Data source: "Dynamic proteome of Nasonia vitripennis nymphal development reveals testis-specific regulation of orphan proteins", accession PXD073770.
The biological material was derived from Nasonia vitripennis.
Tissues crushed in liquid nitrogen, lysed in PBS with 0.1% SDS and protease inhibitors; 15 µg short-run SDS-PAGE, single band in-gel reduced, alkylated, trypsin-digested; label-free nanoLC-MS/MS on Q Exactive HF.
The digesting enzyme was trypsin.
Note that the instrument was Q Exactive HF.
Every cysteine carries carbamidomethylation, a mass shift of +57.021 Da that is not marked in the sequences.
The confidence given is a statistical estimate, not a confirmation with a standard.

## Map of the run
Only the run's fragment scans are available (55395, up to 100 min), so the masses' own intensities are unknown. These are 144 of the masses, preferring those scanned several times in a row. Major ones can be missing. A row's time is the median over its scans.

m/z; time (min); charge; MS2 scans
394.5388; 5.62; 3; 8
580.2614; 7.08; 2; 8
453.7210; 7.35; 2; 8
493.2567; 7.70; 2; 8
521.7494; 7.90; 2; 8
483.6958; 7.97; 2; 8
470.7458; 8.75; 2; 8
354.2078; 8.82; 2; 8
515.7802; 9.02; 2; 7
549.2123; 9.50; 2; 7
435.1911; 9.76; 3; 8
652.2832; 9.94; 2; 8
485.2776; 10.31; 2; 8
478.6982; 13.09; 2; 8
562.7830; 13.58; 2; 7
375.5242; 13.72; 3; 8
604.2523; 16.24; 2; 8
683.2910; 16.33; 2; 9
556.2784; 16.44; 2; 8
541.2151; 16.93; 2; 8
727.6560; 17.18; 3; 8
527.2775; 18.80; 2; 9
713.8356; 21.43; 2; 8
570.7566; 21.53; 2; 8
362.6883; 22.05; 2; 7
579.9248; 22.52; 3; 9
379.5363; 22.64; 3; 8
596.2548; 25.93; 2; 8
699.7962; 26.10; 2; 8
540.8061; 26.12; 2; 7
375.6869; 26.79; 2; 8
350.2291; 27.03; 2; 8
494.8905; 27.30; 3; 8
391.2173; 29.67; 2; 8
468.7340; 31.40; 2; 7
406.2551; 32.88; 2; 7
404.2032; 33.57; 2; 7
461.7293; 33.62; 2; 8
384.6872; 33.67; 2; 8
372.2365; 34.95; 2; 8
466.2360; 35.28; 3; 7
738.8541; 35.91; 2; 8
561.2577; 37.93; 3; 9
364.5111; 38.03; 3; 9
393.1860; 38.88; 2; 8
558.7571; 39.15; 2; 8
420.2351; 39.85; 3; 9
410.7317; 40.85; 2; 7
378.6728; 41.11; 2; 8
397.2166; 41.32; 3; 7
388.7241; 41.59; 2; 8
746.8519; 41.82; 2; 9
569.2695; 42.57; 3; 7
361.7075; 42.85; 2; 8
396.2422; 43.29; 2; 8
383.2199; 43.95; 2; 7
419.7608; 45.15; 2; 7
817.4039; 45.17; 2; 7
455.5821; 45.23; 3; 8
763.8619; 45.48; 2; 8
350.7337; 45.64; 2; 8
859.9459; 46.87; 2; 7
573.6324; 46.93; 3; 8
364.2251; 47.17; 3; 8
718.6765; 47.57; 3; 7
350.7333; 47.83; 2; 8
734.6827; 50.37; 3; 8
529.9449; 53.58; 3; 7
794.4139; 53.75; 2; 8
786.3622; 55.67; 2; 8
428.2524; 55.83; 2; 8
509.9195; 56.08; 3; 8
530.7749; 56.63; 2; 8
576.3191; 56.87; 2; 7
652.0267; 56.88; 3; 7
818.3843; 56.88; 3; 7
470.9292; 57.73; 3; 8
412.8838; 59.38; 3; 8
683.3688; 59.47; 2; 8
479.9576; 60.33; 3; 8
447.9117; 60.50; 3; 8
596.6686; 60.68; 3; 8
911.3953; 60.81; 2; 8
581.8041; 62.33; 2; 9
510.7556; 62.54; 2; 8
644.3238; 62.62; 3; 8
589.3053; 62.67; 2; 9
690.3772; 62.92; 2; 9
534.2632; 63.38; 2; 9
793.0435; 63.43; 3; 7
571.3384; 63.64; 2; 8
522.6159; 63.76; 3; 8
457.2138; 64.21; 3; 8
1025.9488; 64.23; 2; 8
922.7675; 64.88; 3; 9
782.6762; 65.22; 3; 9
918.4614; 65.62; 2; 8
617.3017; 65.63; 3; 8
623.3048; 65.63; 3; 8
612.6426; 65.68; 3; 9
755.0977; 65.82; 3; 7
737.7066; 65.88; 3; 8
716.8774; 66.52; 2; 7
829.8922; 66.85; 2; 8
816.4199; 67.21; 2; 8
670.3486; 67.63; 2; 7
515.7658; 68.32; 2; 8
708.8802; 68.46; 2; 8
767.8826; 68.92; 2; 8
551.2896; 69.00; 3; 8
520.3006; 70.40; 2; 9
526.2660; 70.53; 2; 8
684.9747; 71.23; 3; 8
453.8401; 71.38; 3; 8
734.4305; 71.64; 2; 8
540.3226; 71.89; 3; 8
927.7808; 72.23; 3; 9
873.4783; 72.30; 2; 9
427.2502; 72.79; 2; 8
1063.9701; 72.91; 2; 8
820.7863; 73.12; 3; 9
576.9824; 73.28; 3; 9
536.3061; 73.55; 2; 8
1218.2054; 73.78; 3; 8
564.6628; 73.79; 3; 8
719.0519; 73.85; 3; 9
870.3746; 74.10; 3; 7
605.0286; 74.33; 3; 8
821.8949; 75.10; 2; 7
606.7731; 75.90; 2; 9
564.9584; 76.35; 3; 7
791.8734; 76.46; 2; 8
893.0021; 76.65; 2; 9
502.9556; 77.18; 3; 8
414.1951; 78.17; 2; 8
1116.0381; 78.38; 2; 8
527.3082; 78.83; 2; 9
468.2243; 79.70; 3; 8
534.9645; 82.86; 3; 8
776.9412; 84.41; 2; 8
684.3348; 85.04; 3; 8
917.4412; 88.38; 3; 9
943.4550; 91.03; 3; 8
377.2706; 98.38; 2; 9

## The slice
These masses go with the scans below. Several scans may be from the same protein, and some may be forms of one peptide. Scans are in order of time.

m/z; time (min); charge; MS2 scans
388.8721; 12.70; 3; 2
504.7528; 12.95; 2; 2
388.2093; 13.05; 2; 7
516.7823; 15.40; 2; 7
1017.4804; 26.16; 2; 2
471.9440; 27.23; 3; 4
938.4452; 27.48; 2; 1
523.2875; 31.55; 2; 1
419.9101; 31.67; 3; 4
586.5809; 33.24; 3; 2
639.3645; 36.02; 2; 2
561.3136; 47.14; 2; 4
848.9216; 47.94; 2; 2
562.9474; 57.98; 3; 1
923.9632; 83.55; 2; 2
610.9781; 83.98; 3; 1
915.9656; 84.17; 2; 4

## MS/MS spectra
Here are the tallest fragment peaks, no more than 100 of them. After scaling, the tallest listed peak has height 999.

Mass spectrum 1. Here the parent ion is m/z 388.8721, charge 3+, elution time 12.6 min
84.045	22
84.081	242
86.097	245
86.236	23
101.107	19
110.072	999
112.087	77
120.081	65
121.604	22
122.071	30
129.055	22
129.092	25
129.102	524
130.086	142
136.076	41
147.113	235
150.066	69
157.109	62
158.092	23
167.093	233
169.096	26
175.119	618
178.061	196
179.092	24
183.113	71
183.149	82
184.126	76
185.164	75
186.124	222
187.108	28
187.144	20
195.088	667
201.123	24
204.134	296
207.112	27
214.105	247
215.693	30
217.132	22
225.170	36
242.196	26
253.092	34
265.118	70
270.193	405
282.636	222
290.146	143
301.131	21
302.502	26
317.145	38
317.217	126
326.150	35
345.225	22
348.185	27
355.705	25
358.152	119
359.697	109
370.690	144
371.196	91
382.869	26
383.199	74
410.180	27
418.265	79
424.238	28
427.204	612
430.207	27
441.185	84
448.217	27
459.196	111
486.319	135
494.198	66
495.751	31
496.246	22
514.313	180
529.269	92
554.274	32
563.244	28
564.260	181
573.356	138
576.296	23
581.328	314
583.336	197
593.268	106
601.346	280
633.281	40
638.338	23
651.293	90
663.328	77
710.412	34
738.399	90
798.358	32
Fragment annotation: immonium H 110.072 | y(1) 175.119 | y(3) 427.204 | b(2) 270.193 | b(5) 601.346 | y(3)(2+) 214.105 | immonium L/I 86.097 | y(4)(2+) 282.636 | b(5)-H2O 583.336 | y(4) 564.260 | b(4) 514.313 | y(2) 290.146 | a(4) 486.319 | b(6) 738.399 | y(5) 651.293 | immonium R-NH3 112.087 | b(3)(2+) 184.126 | parent-NH3(3+) 383.199 | immonium F 120.081 | y(1)-H2O 157.109 | y(5)-H2O 633.281 | y(5)-H2O(2+) 317.145 | y(5)(2+) 326.150 | a(6) 710.412 | internal HD 253.092 | y(6) 798.358 | b(8)(2+) 495.751 | y(7)(2+) 448.217 | y(3)-NH3 410.180 | a(2) 242.196 | parent-H2O(3+) 382.869 | y(1)-NH3 158.092 | y(8)-NH3(2+) 496.246
Candidate sequences:
#1 RIPFSHHDR (confidence 99%)
Another precursor seems to contribute: GHYTIGK, charge 2, m/z 388.21; its peaks: y(1) 147.113 | b(2) 195.088 | y(2) 204.134 | y(3) 317.217 | b(3) 358.152 | y(4) 418.265 | b(4) 459.196 | y(5) 581.328

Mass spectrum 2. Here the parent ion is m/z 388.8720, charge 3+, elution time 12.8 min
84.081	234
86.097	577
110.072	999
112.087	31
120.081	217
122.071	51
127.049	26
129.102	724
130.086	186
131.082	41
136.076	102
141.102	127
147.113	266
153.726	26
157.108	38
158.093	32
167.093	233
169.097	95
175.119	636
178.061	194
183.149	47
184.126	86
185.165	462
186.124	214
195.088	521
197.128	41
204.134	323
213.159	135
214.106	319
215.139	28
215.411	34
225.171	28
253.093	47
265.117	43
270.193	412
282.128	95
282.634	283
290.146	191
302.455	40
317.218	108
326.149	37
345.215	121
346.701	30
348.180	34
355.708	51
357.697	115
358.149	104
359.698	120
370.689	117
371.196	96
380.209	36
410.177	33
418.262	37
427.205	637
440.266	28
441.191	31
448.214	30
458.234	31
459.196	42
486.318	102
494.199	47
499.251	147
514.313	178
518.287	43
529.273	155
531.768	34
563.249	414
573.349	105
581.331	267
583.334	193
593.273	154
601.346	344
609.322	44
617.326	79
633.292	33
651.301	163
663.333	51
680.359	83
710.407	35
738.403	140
The same precursor as scan 1 and at about the same time. The peaks in common include scan 1's y(1), y(2), y(3), y(3)(2+), y(4)(2+), y(5), y(5)(2+) and y(7)(2+).
Fragment annotation: immonium H 110.072 | y(3) 427.205 | y(1) 175.119 | immonium L/I 86.097 | b(2) 270.193 | b(5) 601.346 | y(3)(2+) 214.106 | y(4)(2+) 282.634 | immonium F 120.081 | b(5)-H2O 583.334 | y(2) 290.146 | b(4) 514.313 | y(5) 651.301 | b(6) 738.403 | a(5) 573.349 | a(4) 486.318 | b(3)(2+) 184.126 | internal HD 253.093 | y(1)-H2O 157.108 | y(5)(2+) 326.149 | a(6) 710.407 | y(3)-NH3 410.177 | y(5)-H2O 633.292 | y(1)-NH3 158.093 | immonium R-NH3 112.087 | y(7)(2+) 448.214
Candidate sequences:
#1 RIPFSHHDR (confidence 99%)
Another precursor seems to contribute: GHYTIGK, charge 2, m/z 388.21; its peaks: y(1) 147.113 | b(2) 195.088 | y(2) 204.134 | y(3) 317.218 | b(3) 358.149 | b(4) 459.196 | y(5) 581.331

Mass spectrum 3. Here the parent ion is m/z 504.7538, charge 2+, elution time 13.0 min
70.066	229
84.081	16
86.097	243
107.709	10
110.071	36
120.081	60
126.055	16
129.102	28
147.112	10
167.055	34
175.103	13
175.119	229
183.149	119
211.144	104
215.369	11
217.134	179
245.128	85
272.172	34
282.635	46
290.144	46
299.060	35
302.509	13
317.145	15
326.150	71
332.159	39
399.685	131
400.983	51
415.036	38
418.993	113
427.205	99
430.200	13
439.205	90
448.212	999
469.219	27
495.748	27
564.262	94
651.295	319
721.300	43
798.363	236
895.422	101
Relative to scan 2, this peptide measures about 156.10 Da lighter. Recurring here: that scan's y(1), y(2), y(3), y(4)(2+), y(5), y(5)(2+) and y(7)(2+).
Fragment annotation: y(7)(2+) 448.212 | y(5) 651.295 | immonium L/I 86.097 | y(6) 798.363 | immonium P 70.066 | y(1) 175.119 | internal PF-CO 217.134 | y(6)(2+) 399.685 | a(2) 183.149 | b(2) 211.144 | y(7) 895.422 | y(3) 427.205 | y(4) 564.262 | y(7)-H2O(2+) 439.205 | internal PF 245.128 | y(5)(2+) 326.150 | immonium F 120.081 | y(2) 290.144 | y(4)(2+) 282.635 | internal PFSHHD 721.300 | internal PFS 332.159 | immonium H 110.071 | parent-H2O(2+) 495.748 | internal PFSH 469.219 | y(5)-H2O(2+) 317.145
Candidate sequences:
#1 IPFSHHDR (confidence 99%)

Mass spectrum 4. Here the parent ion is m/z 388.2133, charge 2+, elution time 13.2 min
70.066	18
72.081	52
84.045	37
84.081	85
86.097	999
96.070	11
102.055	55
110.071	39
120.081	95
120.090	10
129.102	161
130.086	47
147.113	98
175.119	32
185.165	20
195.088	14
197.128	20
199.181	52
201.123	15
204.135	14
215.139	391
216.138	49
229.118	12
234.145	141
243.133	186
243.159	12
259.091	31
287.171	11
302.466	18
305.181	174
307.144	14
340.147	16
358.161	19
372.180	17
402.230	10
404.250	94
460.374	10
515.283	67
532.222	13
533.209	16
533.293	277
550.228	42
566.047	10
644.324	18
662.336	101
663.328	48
Fragment annotation: immonium L/I 86.097 | a(2) 215.139 | y(5) 533.293 | b(2) 243.133 | y(3) 305.181 | y(1)-H2O 129.102 | y(2) 234.145 | y(6) 662.336 | y(1) 147.113 | y(4) 404.250 | immonium K-NH3 84.081 | y(5)-H2O 515.283 | immonium E 102.055 | immonium V 72.081 | y(1)-NH3 130.086 | immonium E-H2O 84.045 | internal EE 259.091 | internal EEV 358.161 | y(6)-H2O 644.324 | b(3) 372.180 | internal EV-CO 201.123 | internal EV 229.118 | y(3)-H2O 287.171
Candidate sequences:
#1 LEEVASK (confidence 95%)

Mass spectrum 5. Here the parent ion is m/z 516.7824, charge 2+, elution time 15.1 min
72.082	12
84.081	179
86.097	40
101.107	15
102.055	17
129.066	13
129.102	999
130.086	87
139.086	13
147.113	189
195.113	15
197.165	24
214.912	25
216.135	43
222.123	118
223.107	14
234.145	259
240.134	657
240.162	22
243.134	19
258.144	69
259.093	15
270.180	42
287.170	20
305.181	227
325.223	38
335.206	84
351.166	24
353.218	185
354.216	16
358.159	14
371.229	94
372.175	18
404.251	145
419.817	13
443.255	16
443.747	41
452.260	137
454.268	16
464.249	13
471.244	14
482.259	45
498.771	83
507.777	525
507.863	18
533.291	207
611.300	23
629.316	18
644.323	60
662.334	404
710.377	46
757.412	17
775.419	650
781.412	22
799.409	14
Against scan 4, this peptide measures about 257.14 Da heavier. Recurring here: scan 4's y(1), y(2), y(3), y(4), y(5) and y(6). Moved by the same mass: that scan's b(3) to 629.316 (b(5) here).
Fragment annotation: y(1)-H2O 129.102 | b(2)-H2O 240.134 | y(7) 775.419 | parent-H2O(2+) 507.777 | y(6) 662.334 | y(2) 234.145 | y(3) 305.181 | y(5) 533.291 | y(1) 147.113 | b(3)-H2O 353.218 | immonium K-NH3 84.081 | y(4) 404.251 | y(8)(2+) 452.260 | b(3) 371.229 | y(1)-NH3 130.086 | b(2) 258.144 | y(6)-H2O 644.323 | b(6)-H2O 710.377 | b(4)-H2O 482.259 | y(2)-H2O 216.135 | y(8)-NH3(2+) 443.747 | immonium L/I 86.097 | b(5)-H2O 611.300 | b(7)-H2O 781.412 | y(3)-H2O 287.170 | internal LE 243.134 | b(5) 629.316 | internal LEE 372.175 | a(1) 102.055 | y(7)-H2O 757.412 | y(8)-H2O(2+) 443.255 | immonium K 101.107 | internal EE 259.093 | internal EEV 358.159 | internal LEEV 471.244 | immonium V 72.082
Candidate sequences:
#1 EKLEEVASK (confidence 99%)

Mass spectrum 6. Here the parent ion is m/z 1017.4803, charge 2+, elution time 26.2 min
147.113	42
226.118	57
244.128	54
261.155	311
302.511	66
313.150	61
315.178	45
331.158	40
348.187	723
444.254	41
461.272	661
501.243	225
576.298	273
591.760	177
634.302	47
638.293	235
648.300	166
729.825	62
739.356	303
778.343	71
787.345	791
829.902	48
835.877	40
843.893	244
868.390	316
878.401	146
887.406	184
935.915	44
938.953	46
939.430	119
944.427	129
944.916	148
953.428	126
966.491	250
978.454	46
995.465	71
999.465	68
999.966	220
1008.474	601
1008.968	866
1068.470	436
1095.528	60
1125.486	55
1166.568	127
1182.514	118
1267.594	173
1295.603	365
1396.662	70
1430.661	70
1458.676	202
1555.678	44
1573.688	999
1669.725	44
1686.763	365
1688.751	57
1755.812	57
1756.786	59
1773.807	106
Fragment annotation: b(15) 1573.688 | parent-NH3(2+) 1008.968 | b(15)(2+) 787.345 | y(3) 348.187 | y(4) 461.272 | parent-H2O(2+) 1008.474 | b(10) 1068.470 | b(16) 1686.763 | b(13) 1295.603 | b(8) 868.390 | y(2) 261.155 | b(7) 739.356 | y(5) 576.298 | y(9) 966.491 | b(16)(2+) 843.893 | b(6) 638.293 | b(5) 501.243 | b(14) 1458.676 | b(17)(2+) 887.406 | b(12)(2+) 591.760 | a(13) 1267.594 | b(13)(2+) 648.300 | b(17)-H2O(2+) 878.401 | b(18)(2+) 944.427 | y(11) 1166.568 | b(9) 939.430 | b(12) 1182.514 | b(17) 1773.807 | b(15)-H2O(2+) 778.343 | y(13) 1396.662 | a(14) 1430.661 | b(14)(2+) 729.825 | y(10) 1095.528 | b(17)-NH3 1756.786 | b(17)-H2O 1755.812 | b(11) 1125.486 | y(2)-NH3 244.128 | b(3) 315.178 | b(15)-H2O 1555.678 | b(18)-NH3(2+) 935.915 | b(16)-NH3 1669.725 | y(1) 147.113 | y(3)-NH3 331.158
Candidate sequences:
#1 GTRGEHTEAEGGIYDISNK (confidence 99%)

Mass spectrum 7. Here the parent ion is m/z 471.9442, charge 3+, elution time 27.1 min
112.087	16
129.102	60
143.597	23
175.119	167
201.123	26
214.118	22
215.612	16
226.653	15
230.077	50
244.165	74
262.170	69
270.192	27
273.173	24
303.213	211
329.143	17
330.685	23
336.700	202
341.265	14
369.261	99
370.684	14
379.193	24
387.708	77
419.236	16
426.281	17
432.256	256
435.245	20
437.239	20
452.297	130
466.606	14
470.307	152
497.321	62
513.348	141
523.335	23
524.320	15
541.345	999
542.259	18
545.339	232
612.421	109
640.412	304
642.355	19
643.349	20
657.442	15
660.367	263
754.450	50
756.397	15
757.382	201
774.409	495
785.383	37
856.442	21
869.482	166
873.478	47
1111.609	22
Fragment annotation: b(5) 541.345 | y(6) 774.409 | b(6) 640.412 | y(5) 660.367 | y(3) 432.256 | y(4) 545.339 | y(2) 303.213 | y(6)-NH3 757.382 | y(1) 175.119 | b(8) 869.482 | b(4) 470.307 | a(5) 513.348 | b(4)-H2O 452.297 | a(6) 612.421 | b(3) 369.261 | y(6)(2+) 387.708 | b(5)-H2O(2+) 262.170 | internal ND 230.077 | b(7) 754.450 | y(7) 873.478 | b(2) 270.192 | internal VT 201.123 | y(4)(2+) 273.173 | y(6)-NH3(2+) 379.193 | y(5)(2+) 330.685 | b(5)-H2O 523.335 | y(2)-NH3(2+) 143.597 | b(10) 1111.609 | internal VN 214.118 | b(8)(2+) 435.245 | y(7)(2+) 437.239 | y(5)-H2O 642.355 | internal VND 329.143 | immonium R-NH3 112.087 | b(5)-NH3 524.320 | y(6)-H2O 756.397 | b(4)-H2O(2+) 226.653 | a(3) 341.265
Candidate sequences:
#1 RLVTAVNDIEKR (confidence 99%)

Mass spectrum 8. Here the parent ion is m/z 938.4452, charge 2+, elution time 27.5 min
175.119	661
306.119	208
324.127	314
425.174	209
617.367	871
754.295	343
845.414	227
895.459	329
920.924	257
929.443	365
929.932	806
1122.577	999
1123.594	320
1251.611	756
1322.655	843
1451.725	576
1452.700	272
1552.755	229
Fragment annotation: y(10) 1122.577 | y(5) 617.367 | y(12) 1322.655 | parent-NH3(2+) 929.932 | y(11) 1251.611 | y(1) 175.119 | y(13) 1451.725 | parent-H2O(2+) 929.443 | b(7) 754.295 | y(7) 895.459 | b(3) 324.127 | y(14) 1552.755 | y(15)(2+) 845.414 | b(4) 425.174 | b(3)-H2O 306.119
Candidate sequences:
#1 GEHTEAEGGIYDISNKR (confidence 99%)

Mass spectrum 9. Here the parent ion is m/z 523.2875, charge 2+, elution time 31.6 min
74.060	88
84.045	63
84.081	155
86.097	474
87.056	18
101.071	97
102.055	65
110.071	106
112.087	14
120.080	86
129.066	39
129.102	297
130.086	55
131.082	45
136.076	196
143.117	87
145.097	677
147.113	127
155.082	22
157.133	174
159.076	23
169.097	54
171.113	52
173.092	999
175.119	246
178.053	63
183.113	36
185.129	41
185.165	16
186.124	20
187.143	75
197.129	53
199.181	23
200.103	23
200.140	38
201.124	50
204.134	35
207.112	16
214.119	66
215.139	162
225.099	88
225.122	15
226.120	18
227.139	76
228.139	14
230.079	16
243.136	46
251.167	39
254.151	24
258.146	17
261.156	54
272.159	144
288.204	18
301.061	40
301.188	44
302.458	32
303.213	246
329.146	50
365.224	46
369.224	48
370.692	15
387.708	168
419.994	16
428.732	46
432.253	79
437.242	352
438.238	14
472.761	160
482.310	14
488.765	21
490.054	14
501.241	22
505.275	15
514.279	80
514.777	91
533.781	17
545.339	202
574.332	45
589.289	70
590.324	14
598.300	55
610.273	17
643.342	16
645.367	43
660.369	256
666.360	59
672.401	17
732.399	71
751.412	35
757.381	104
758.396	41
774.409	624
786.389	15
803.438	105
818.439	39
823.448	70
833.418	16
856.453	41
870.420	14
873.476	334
Relative to scan 7, the neutral mass is about 368.25 Da lighter. The peaks in common include that scan's y(2), y(3), y(4), y(5), y(6), y(6)(2+), y(7) and y(7)(2+). Shifted by that mass: that scan's b(5) to 173.092 (b(2) here), b(6) to 272.159 (b(3) here).
Fragment annotation: b(2) 173.092 | a(2) 145.097 | y(6) 774.409 | immonium L/I 86.097 | y(7)(2+) 437.242 | y(7) 873.476 | y(5) 660.369 | y(1) 175.119 | y(2) 303.213 | y(4) 545.339 | y(6)(2+) 387.708 | internal IE-CO 215.139 | y(8)(2+) 472.761 | immonium K-NH3 84.081 | b(3) 272.159 | y(6)-NH3 757.381 | parent-H2O(2+)+i 514.777 | a(1) 74.060 | internal AV-CO 143.117 | parent-H2O(2+) 514.279 | y(3) 432.253 | internal VN 214.119 | immonium E 102.055 | immonium E-H2O 84.045 | internal AV 171.113 | internal VND 329.146 | y(7)-NH3(2+) 428.732 | internal IE 243.136 | y(7)-NH3 856.453 | b(3)-H2O 254.151 | b(2)-H2O 155.082 | internal VN-CO 186.124 | immonium N 87.056 | internal EK 258.146 | y(5)-NH3 643.342 | internal IE-H2O 225.122 | immonium R-NH3 112.087
Candidate sequences:
#1 TAVNDIEKR (confidence 99%)

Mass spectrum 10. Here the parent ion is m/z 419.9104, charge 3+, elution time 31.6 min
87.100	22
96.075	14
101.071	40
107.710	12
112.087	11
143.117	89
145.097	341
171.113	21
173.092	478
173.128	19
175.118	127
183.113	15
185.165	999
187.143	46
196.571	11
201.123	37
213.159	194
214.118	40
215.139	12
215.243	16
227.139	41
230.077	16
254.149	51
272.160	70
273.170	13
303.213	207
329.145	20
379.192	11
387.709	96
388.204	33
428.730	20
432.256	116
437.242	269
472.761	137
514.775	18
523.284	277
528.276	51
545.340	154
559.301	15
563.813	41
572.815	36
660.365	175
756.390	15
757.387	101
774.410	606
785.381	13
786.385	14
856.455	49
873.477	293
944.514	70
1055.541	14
Against scan 7, this peptide measures about 156.10 Da lighter. Shared peaks include scan 7's y(3), y(4), y(4)(2+), y(5), y(6), y(6)(2+), y(7) and y(7)(2+). Shifted by that mass: scan 7's b(3) to 213.159 (b(2) here).
Fragment annotation: a(2) 185.165 | y(6) 774.410 | internal TA 173.092 | internal TA-CO 145.097 | y(7) 873.477 | y(9)(2+) 523.284 | y(7)(2+) 437.242 | y(2) 303.213 | b(2) 213.159 | y(5) 660.365 | y(4) 545.340 | y(8)(2+) 472.761 | y(1) 175.118 | y(3) 432.256 | y(6)-NH3 757.387 | y(6)(2+) 387.709 | internal AV-CO 143.117 | internal VTA 272.160 | y(8) 944.514 | internal VTA-H2O 254.149 | y(7)-NH3 856.455 | y(10)-H2O(2+) 563.813 | internal VN 214.118 | internal VT 201.123 | y(10)(2+) 572.815 | internal AV 171.113 | y(7)-NH3(2+) 428.730 | internal VND 329.145 | internal VT-CO 173.128 | y(9)-NH3(2+) 514.775 | internal ND 230.077 | internal VT-H2O 183.113 | y(4)(2+) 273.170 | y(6)-NH3(2+) 379.192 | immonium R-NH3 112.087
Candidate sequences:
#1 LVTAVNDIEKR (confidence 99%)

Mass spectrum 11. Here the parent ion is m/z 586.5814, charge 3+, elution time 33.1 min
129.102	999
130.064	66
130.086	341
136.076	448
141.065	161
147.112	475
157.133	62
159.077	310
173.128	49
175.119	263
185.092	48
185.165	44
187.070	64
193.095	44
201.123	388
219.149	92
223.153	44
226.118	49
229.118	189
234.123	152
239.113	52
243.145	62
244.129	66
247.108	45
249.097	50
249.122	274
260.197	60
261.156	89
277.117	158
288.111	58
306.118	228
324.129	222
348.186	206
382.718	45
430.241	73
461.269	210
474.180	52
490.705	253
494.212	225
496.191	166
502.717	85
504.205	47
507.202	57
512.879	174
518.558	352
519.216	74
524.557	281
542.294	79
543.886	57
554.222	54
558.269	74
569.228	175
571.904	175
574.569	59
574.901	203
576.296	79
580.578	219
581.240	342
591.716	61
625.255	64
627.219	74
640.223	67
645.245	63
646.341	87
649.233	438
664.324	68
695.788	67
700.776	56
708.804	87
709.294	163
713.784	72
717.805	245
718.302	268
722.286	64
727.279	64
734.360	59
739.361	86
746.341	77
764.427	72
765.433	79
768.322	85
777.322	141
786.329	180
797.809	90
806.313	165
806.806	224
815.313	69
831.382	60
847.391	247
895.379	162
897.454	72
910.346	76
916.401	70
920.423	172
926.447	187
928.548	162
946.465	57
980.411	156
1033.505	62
Compared with scan 6, this peptide measures about 276.22 Da lighter. Shared peaks include scan 6's y(1), y(2), y(3), y(4) and y(5). Shifted by that mass, divided by the ion's charge: that scan's b(14)(2+) to 591.716 (b(11)(2+) here), b(15)(2+) to 649.233 (b(12)(2+) here), b(18)(2+) to 806.313 (b(15)(2+) here).
Fragment annotation: y(1)-H2O 129.102 | y(1) 147.112 | immonium Y 136.076 | b(12)(2+) 649.233 | y(1)-NH3 130.086 | a(2) 159.077 | y(14)(3+) 524.557 | y(13)(2+)+i 718.302 | y(13)(2+) 717.805 | b(3)-H2O 306.118 | b(3) 324.129 | parent-H2O(3+) 580.578 | y(4) 461.269 | y(3) 348.186 | y(14)(2+) 786.329 | b(15)(2+) 806.313 | y(13)-NH3(2+) 709.294 | y(14)-H2O(2+) 777.322 | y(2) 261.156 | y(13)-H2O(2+) 708.804 | y(6) 739.361 | y(5) 576.296 | b(12)-H2O(2+) 640.223 | y(2)-NH3 244.129 | b(2) 187.070 | b(6) 625.255 | y(2)-H2O 243.145 | b(11)(2+) 591.716 | b(5) 554.222
Candidate sequences:
#1 GEHTEAEGGIYDISNK + a calcium ion in place of two protons (+37.947 Da) (site open) (confidence 90%)

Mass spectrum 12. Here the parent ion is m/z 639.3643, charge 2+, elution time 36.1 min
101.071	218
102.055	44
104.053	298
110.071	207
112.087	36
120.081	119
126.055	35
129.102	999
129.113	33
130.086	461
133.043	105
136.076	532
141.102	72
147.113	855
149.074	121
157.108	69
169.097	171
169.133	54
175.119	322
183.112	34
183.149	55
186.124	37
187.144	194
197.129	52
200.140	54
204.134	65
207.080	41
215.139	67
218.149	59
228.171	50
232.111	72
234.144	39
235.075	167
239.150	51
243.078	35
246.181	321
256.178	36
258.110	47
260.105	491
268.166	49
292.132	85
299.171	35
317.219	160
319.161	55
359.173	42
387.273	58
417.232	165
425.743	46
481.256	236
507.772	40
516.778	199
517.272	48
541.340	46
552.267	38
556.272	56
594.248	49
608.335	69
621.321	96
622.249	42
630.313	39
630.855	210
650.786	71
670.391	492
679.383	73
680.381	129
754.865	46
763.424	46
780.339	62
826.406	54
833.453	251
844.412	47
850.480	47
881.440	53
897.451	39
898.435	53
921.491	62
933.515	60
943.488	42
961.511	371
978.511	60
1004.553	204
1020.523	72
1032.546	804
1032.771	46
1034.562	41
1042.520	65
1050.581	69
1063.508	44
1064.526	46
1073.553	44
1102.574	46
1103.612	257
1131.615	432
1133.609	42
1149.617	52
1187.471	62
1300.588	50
Fragment annotation: y(1)-H2O 129.102 | y(1) 147.113 | b(9) 1032.546 | immonium Y 136.076 | b(6) 670.391 | y(1)-NH3 130.086 | b(10) 1131.615 | b(8) 961.511 | y(2) 246.181 | y(10)-H2O 1103.612 | b(7) 833.453 | b(8)(2+) 481.256 | immonium Q 101.071 | parent-NH3(2+) 630.855 | a(9) 1004.553 | b(9)(2+) 516.778 | internal LT-CO 187.144 | b(7)(2+) 417.232 | y(3) 317.219 | y(5) 608.335 | internal LT 215.139 | y(8)-H2O 933.515 | internal LT-H2O 197.129 | y(2)-H2O 228.171 | b(5) 541.340 | immonium E 102.055 | b(8)-H2O 943.488 | b(9)-H2O(2+) 507.772 | immonium R-NH3 112.087 | internal QAV 299.171 | a(1) 129.113
Candidate sequences:
#1 RLGLTEYQAVK (confidence 99%)

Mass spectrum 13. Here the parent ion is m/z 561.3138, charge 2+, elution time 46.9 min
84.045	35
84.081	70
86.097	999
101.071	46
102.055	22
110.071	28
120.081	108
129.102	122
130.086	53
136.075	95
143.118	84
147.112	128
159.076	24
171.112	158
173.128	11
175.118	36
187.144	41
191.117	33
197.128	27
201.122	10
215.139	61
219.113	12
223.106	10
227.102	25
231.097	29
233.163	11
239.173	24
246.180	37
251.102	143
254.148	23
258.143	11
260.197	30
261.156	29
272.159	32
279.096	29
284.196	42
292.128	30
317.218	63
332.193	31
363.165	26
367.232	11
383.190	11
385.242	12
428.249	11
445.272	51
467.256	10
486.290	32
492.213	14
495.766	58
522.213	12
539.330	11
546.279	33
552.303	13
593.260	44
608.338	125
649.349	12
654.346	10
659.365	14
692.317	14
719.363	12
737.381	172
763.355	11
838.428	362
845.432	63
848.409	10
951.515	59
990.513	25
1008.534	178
Against scan 12, the neutral mass is about 156.10 Da lighter. The peaks in common include scan 12's y(1), y(2), y(3) and y(5). Moved by the same mass: scan 12's b(5) to 385.242 (b(4) here).
Fragment annotation: immonium L/I 86.097 | y(7) 838.428 | y(9) 1008.534 | y(6) 737.381 | b(2) 171.112 | y(1) 147.112 | y(5) 608.338 | y(1)-H2O 129.102 | immonium Y 136.075 | a(2) 143.118 | immonium K-NH3 84.081 | y(3) 317.218 | internal LT 215.139 | y(8) 951.515 | y(9)-H2O(2+) 495.766 | y(1)-NH3 130.086 | y(4) 445.272 | immonium Q 101.071 | b(3) 284.196 | internal LT-CO 187.144 | y(2) 246.180 | immonium E-H2O 84.045 | internal GLT 272.159 | internal YQ 292.128 | internal TE 231.097 | internal LT-H2O 197.128 | internal YQA 363.165 | internal GLT-H2O 254.148 | immonium E 102.055 | parent-H2O(2+) 552.303 | y(6)-H2O 719.363 | b(4) 385.242 | y(4)-NH3 428.249 | b(4)-H2O 367.232 | y(8)-H2O(2+) 467.256
Candidate sequences:
#1 LGLTEYQAVK (confidence 99%)

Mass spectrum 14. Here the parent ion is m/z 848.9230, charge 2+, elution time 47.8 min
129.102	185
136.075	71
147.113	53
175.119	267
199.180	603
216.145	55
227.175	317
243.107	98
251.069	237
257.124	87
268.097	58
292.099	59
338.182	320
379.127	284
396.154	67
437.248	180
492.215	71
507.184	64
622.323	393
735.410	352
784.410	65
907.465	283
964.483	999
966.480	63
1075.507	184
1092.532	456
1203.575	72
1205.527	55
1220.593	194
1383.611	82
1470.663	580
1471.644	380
Fragment annotation: y(9) 964.483 | a(2) 199.180 | y(13) 1470.663 | y(10) 1092.532 | y(5) 622.323 | y(6) 735.410 | y(2) 338.182 | b(2) 227.175 | internal SM[Dioxidation]Q 379.127 | y(8) 907.465 | y(1) 175.119 | internal SM[Dioxidation] 251.069 | y(11) 1220.593 | b(10) 1075.507 | y(3) 437.248 | internal QGG 243.107 | internal QQ 257.124 | y(12) 1383.611 | y(11)-NH3 1203.575 | immonium Y 136.075 | internal SM[Dioxidation]QQ 507.184
Candidate sequences:
#1 IISM[Dioxidation]QQGGDLGQVYR (confidence 90%)

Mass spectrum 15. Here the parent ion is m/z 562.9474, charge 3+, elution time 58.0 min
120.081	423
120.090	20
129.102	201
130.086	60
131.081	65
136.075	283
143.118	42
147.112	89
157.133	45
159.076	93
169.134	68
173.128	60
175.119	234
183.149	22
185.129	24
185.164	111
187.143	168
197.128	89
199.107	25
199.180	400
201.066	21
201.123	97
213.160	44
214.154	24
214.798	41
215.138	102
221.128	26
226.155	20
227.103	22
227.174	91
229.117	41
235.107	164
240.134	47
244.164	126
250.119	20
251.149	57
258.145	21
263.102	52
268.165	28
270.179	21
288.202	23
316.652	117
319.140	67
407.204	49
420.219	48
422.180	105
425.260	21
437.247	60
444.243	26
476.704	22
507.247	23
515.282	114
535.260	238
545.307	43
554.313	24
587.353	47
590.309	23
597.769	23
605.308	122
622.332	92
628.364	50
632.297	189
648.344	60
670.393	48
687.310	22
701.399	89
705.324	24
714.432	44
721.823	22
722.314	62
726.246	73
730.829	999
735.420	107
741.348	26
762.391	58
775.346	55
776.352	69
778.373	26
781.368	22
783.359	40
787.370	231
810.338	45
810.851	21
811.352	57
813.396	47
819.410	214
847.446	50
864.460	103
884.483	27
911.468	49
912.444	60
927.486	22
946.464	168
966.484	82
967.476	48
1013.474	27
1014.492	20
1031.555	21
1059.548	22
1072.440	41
Relative to scan 14, this peptide measures about 10.01 Da lighter. Shared peaks include scan 14's b(2), y(1), y(3), y(5) and y(6).
Fragment annotation: y(13)(2+) 730.829 | a(2) 199.180 | immonium Y 136.075 | y(1) 175.119 | y(14)(2+) 787.370 | y(5)-NH3 605.308 | y(6) 735.420 | y(5) 622.332 | b(2) 227.174 | y(13)-NH3(2+) 722.314 | y(3) 437.247 | y(3)-NH3 420.219 | b(7)-NH3 741.348 | y(14)-H2O(2+) 778.373 | y(12)(2+) 687.310 | y(13)-H2O(2+) 721.823
Candidate sequences:
#1 IISMQQGGDLGQVYR with a sodium ion in place of a proton (+21.982 Da); the site is not settled (confidence 90%)

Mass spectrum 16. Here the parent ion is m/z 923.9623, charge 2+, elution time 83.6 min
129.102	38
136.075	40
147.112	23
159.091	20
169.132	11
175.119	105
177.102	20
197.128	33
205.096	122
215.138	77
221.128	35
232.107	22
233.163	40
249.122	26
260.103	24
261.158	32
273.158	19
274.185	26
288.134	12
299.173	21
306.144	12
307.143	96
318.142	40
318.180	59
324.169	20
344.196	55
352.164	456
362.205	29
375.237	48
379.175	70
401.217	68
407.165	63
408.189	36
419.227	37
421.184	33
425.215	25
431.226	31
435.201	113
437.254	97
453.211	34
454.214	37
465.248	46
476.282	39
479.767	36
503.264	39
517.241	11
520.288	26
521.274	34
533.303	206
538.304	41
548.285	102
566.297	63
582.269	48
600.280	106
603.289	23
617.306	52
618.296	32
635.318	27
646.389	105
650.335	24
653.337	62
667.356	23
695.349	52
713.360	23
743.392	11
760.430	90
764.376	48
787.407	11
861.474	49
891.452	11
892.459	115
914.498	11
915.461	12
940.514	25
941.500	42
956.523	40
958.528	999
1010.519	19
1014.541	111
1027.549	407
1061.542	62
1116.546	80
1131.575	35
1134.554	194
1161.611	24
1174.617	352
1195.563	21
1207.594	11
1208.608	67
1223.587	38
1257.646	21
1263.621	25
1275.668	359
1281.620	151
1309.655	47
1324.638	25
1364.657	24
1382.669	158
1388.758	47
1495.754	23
Fragment annotation: b(3) 352.164 | y(5) 533.303 | y(10) 1134.554 | y(12) 1382.669 | y(11) 1281.620 | b(2) 205.096 | y(1) 175.119 | y(6) 646.389 | b(5)-H2O 548.285 | a(4) 437.254 | y(7) 760.430 | y(10)-H2O 1116.546 | b(5) 566.297 | internal GFL 318.180 | internal FLT-H2O 344.196 | b(6)-H2O 695.349 | y(8) 861.474 | y(3) 375.237 | b(4) 465.248 | a(5) 538.304 | y(4) 476.282 | internal GFLT 419.227 | internal FLT 362.205 | y(2) 274.185 | y(11)-H2O 1263.621 | y(12)-H2O 1364.657 | b(6) 713.360 | y(13) 1495.754 | a(3) 324.169 | a(2) 177.102
Candidate sequences:
#1 FGFLTFCP[Oxidation]TNLGTTVR (confidence 75%)
#2 something else (confidence 25%)

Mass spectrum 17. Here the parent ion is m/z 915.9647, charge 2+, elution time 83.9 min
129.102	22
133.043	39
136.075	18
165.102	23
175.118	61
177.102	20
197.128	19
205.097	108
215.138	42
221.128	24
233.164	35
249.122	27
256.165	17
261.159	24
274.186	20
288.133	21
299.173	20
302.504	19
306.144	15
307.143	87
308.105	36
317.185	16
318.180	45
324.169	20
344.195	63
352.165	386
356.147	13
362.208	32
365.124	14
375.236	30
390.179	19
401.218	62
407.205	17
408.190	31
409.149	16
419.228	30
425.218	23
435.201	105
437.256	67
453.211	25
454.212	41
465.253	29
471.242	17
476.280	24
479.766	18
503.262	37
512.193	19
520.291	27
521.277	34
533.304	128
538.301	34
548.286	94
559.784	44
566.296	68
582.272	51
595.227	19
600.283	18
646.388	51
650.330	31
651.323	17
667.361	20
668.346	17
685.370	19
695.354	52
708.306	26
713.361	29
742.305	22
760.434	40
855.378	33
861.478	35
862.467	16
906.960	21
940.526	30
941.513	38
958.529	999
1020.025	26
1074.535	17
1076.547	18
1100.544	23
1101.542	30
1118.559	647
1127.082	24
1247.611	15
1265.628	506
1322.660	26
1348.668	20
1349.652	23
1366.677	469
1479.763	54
Fragment annotation: y(9) 958.529 | y(10) 1118.559 | y(11) 1265.628 | y(12) 1366.677 | b(3) 352.165 | y(5) 533.304 | b(2) 205.097 | b(5)-H2O 548.286 | b(5) 566.296 | a(4) 437.256 | internal FLT-H2O 344.195 | y(1) 175.118 | y(13) 1479.763 | b(6)-H2O 695.354 | y(6) 646.388 | internal GFL 318.180 | y(10)(2+) 559.784 | internal LT 215.138 | y(7) 760.434 | immonium C(cam) 133.043 | internal FC 308.105 | y(8) 861.478 | internal FL-CO 233.164 | a(5) 538.301 | b(7)-H2O 855.378 | internal FLT 362.208 | internal GFLT 419.228 | y(9)-H2O 940.526 | y(3) 375.236 | y(10)-NH3 1101.542 | b(4) 465.253 | b(6) 713.361 | internal TF 249.122 | internal TF-CO 221.128 | y(4) 476.280 | internal FL 261.159 | y(12)-NH3 1349.652 | y(10)-H2O 1100.544 | parent-H2O(2+) 906.960 | a(3) 324.169 | y(12)-H2O 1348.668 | y(2) 274.186 | a(2) 177.102 | a(6) 685.370 | internal LT-H2O 197.128 | y(9)(2+) 479.766 | y(11)-H2O 1247.611
Candidate sequences:
#1 FGFLTFCPTNLGTTVR (confidence 99%)

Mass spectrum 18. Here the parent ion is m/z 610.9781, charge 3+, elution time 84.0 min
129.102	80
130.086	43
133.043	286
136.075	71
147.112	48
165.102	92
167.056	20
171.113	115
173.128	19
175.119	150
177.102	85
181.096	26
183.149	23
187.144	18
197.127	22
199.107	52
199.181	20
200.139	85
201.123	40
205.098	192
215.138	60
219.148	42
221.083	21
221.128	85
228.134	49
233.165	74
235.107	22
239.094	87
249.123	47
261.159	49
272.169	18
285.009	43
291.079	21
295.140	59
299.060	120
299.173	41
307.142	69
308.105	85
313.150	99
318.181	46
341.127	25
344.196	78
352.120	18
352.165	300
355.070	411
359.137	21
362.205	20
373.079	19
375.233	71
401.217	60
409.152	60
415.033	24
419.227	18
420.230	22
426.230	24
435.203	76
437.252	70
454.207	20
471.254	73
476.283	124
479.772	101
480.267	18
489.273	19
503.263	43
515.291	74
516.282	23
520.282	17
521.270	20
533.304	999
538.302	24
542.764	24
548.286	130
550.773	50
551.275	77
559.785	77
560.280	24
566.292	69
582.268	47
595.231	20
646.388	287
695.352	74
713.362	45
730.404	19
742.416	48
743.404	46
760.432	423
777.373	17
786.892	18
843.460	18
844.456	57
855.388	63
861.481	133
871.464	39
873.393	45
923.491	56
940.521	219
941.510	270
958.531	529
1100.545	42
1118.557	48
Same neutral mass as scan 17, at another charge and at about the same time. Recurring here: that scan's y(5), y(6), y(7), y(8), y(9), y(9)(2+), y(10) and y(10)(2+).
Fragment annotation: y(5) 533.304 | y(9) 958.531 | y(7) 760.432 | b(3) 352.165 | y(6) 646.388 | immonium C(cam) 133.043 | y(9)-NH3 941.510 | y(9)-H2O 940.521 | b(2) 205.098 | y(1) 175.119 | y(8) 861.481 | b(5)-H2O 548.286 | y(4) 476.283 | internal LG 171.113 | y(9)(2+) 479.772 | internal PTN 313.150 | internal TF-CO 221.128 | a(2) 177.102 | internal FC 308.105 | internal NL-CO 200.139 | internal FLT-H2O 344.196 | y(10)-NH3(2+) 551.275 | y(10)(2+) 559.785 | internal FL-CO 233.165 | y(5)-H2O 515.291 | b(6)-H2O 695.352 | y(9)-NH3(2+) 471.254 | y(3) 375.233 | b(5) 566.292 | b(7)-H2O 855.388 | internal LT 215.138 | internal TFC 409.152 | internal PTN-H2O 295.140 | y(8)-NH3 844.456 | internal PT 199.107 | y(10)-H2O(2+) 550.773 | internal NL 228.134 | internal FL 261.159 | y(7)-H2O 742.416 | y(10) 1118.557 | internal TF 249.123 | y(7)-NH3 743.404 | internal GFL 318.181 | b(6) 713.362 | b(7) 873.393 | y(10)-H2O 1100.545 | internal TV 201.123 | internal PT-H2O 181.096 | internal CPT-H2O 341.127 | a(5) 538.302 | y(5)-NH3 516.282 | internal LT-H2O 197.127 | internal CPT 359.137 | internal FLT 362.205 | internal TV-CO 173.128 | internal GFLT 419.227 | internal LT-CO 187.144 | y(8)-H2O 843.460
Candidate sequences:
#1 FGFLTFCPTNLGTTVR (confidence 99%)

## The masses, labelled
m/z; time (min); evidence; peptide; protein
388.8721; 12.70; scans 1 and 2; RIPFSHHDR; arginine kinase (A0A7M7QZS6)
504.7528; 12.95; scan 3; IPFSHHDR; arginine kinase (A0A7M7QZS6)
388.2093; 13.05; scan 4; LEEVASK; arginine kinase (A0A7M7QZS6)
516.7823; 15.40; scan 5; EKLEEVASK; arginine kinase (A0A7M7QZS6)
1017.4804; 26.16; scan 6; GTRGEHTEAEGGIYDISNK; arginine kinase (A0A7M7QZS6)
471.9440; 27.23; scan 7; RLVTAVNDIEKR; arginine kinase (A0A7M7QZS6)
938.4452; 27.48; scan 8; GEHTEAEGGIYDISNKR; arginine kinase (A0A7M7QZS6)
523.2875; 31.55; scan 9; TAVNDIEKR; arginine kinase (A0A7M7QZS6)
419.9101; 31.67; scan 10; LVTAVNDIEKR; arginine kinase (A0A7M7QZS6)
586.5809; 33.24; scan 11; GEHTEAEGGIYDISNK and a calcium ion in place of two protons (+37.947 Da), position not fixed by the fragments; arginine kinase (A0A7M7QZS6)
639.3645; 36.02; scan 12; RLGLTEYQAVK; arginine kinase (A0A7M7QZS6)
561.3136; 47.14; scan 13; LGLTEYQAVK; arginine kinase (A0A7M7QZS6)
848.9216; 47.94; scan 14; IISM[Dioxidation]QQGGDLGQVYR; arginine kinase (A0A7M7QZS6)
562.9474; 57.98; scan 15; IISMQQGGDLGQVYR plus a sodium ion in place of a proton (+21.982 Da), site not determined; arginine kinase (A0A7M7QZS6)
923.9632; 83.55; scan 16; FGFLTFCP[Oxidation]TNLGTTVR (uncertain); arginine kinase (A0A7M7QZS6), if the peptide is right
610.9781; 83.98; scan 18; FGFLTFCPTNLGTTVR; arginine kinase (A0A7M7QZS6)
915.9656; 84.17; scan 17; FGFLTFCPTNLGTTVR; arginine kinase (A0A7M7QZS6)

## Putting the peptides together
- Scans 1, 2, 3, 4, 5, 6, 7, 8, 9, 10, 11, 12, 13, 14, 15, 17 and 18: 14 peptides of arginine kinase (A0A7M7QZS6). These scans cover residues 276-326, 341-349 and 356-386 of its 402 residues. Scan 16 may belong here too.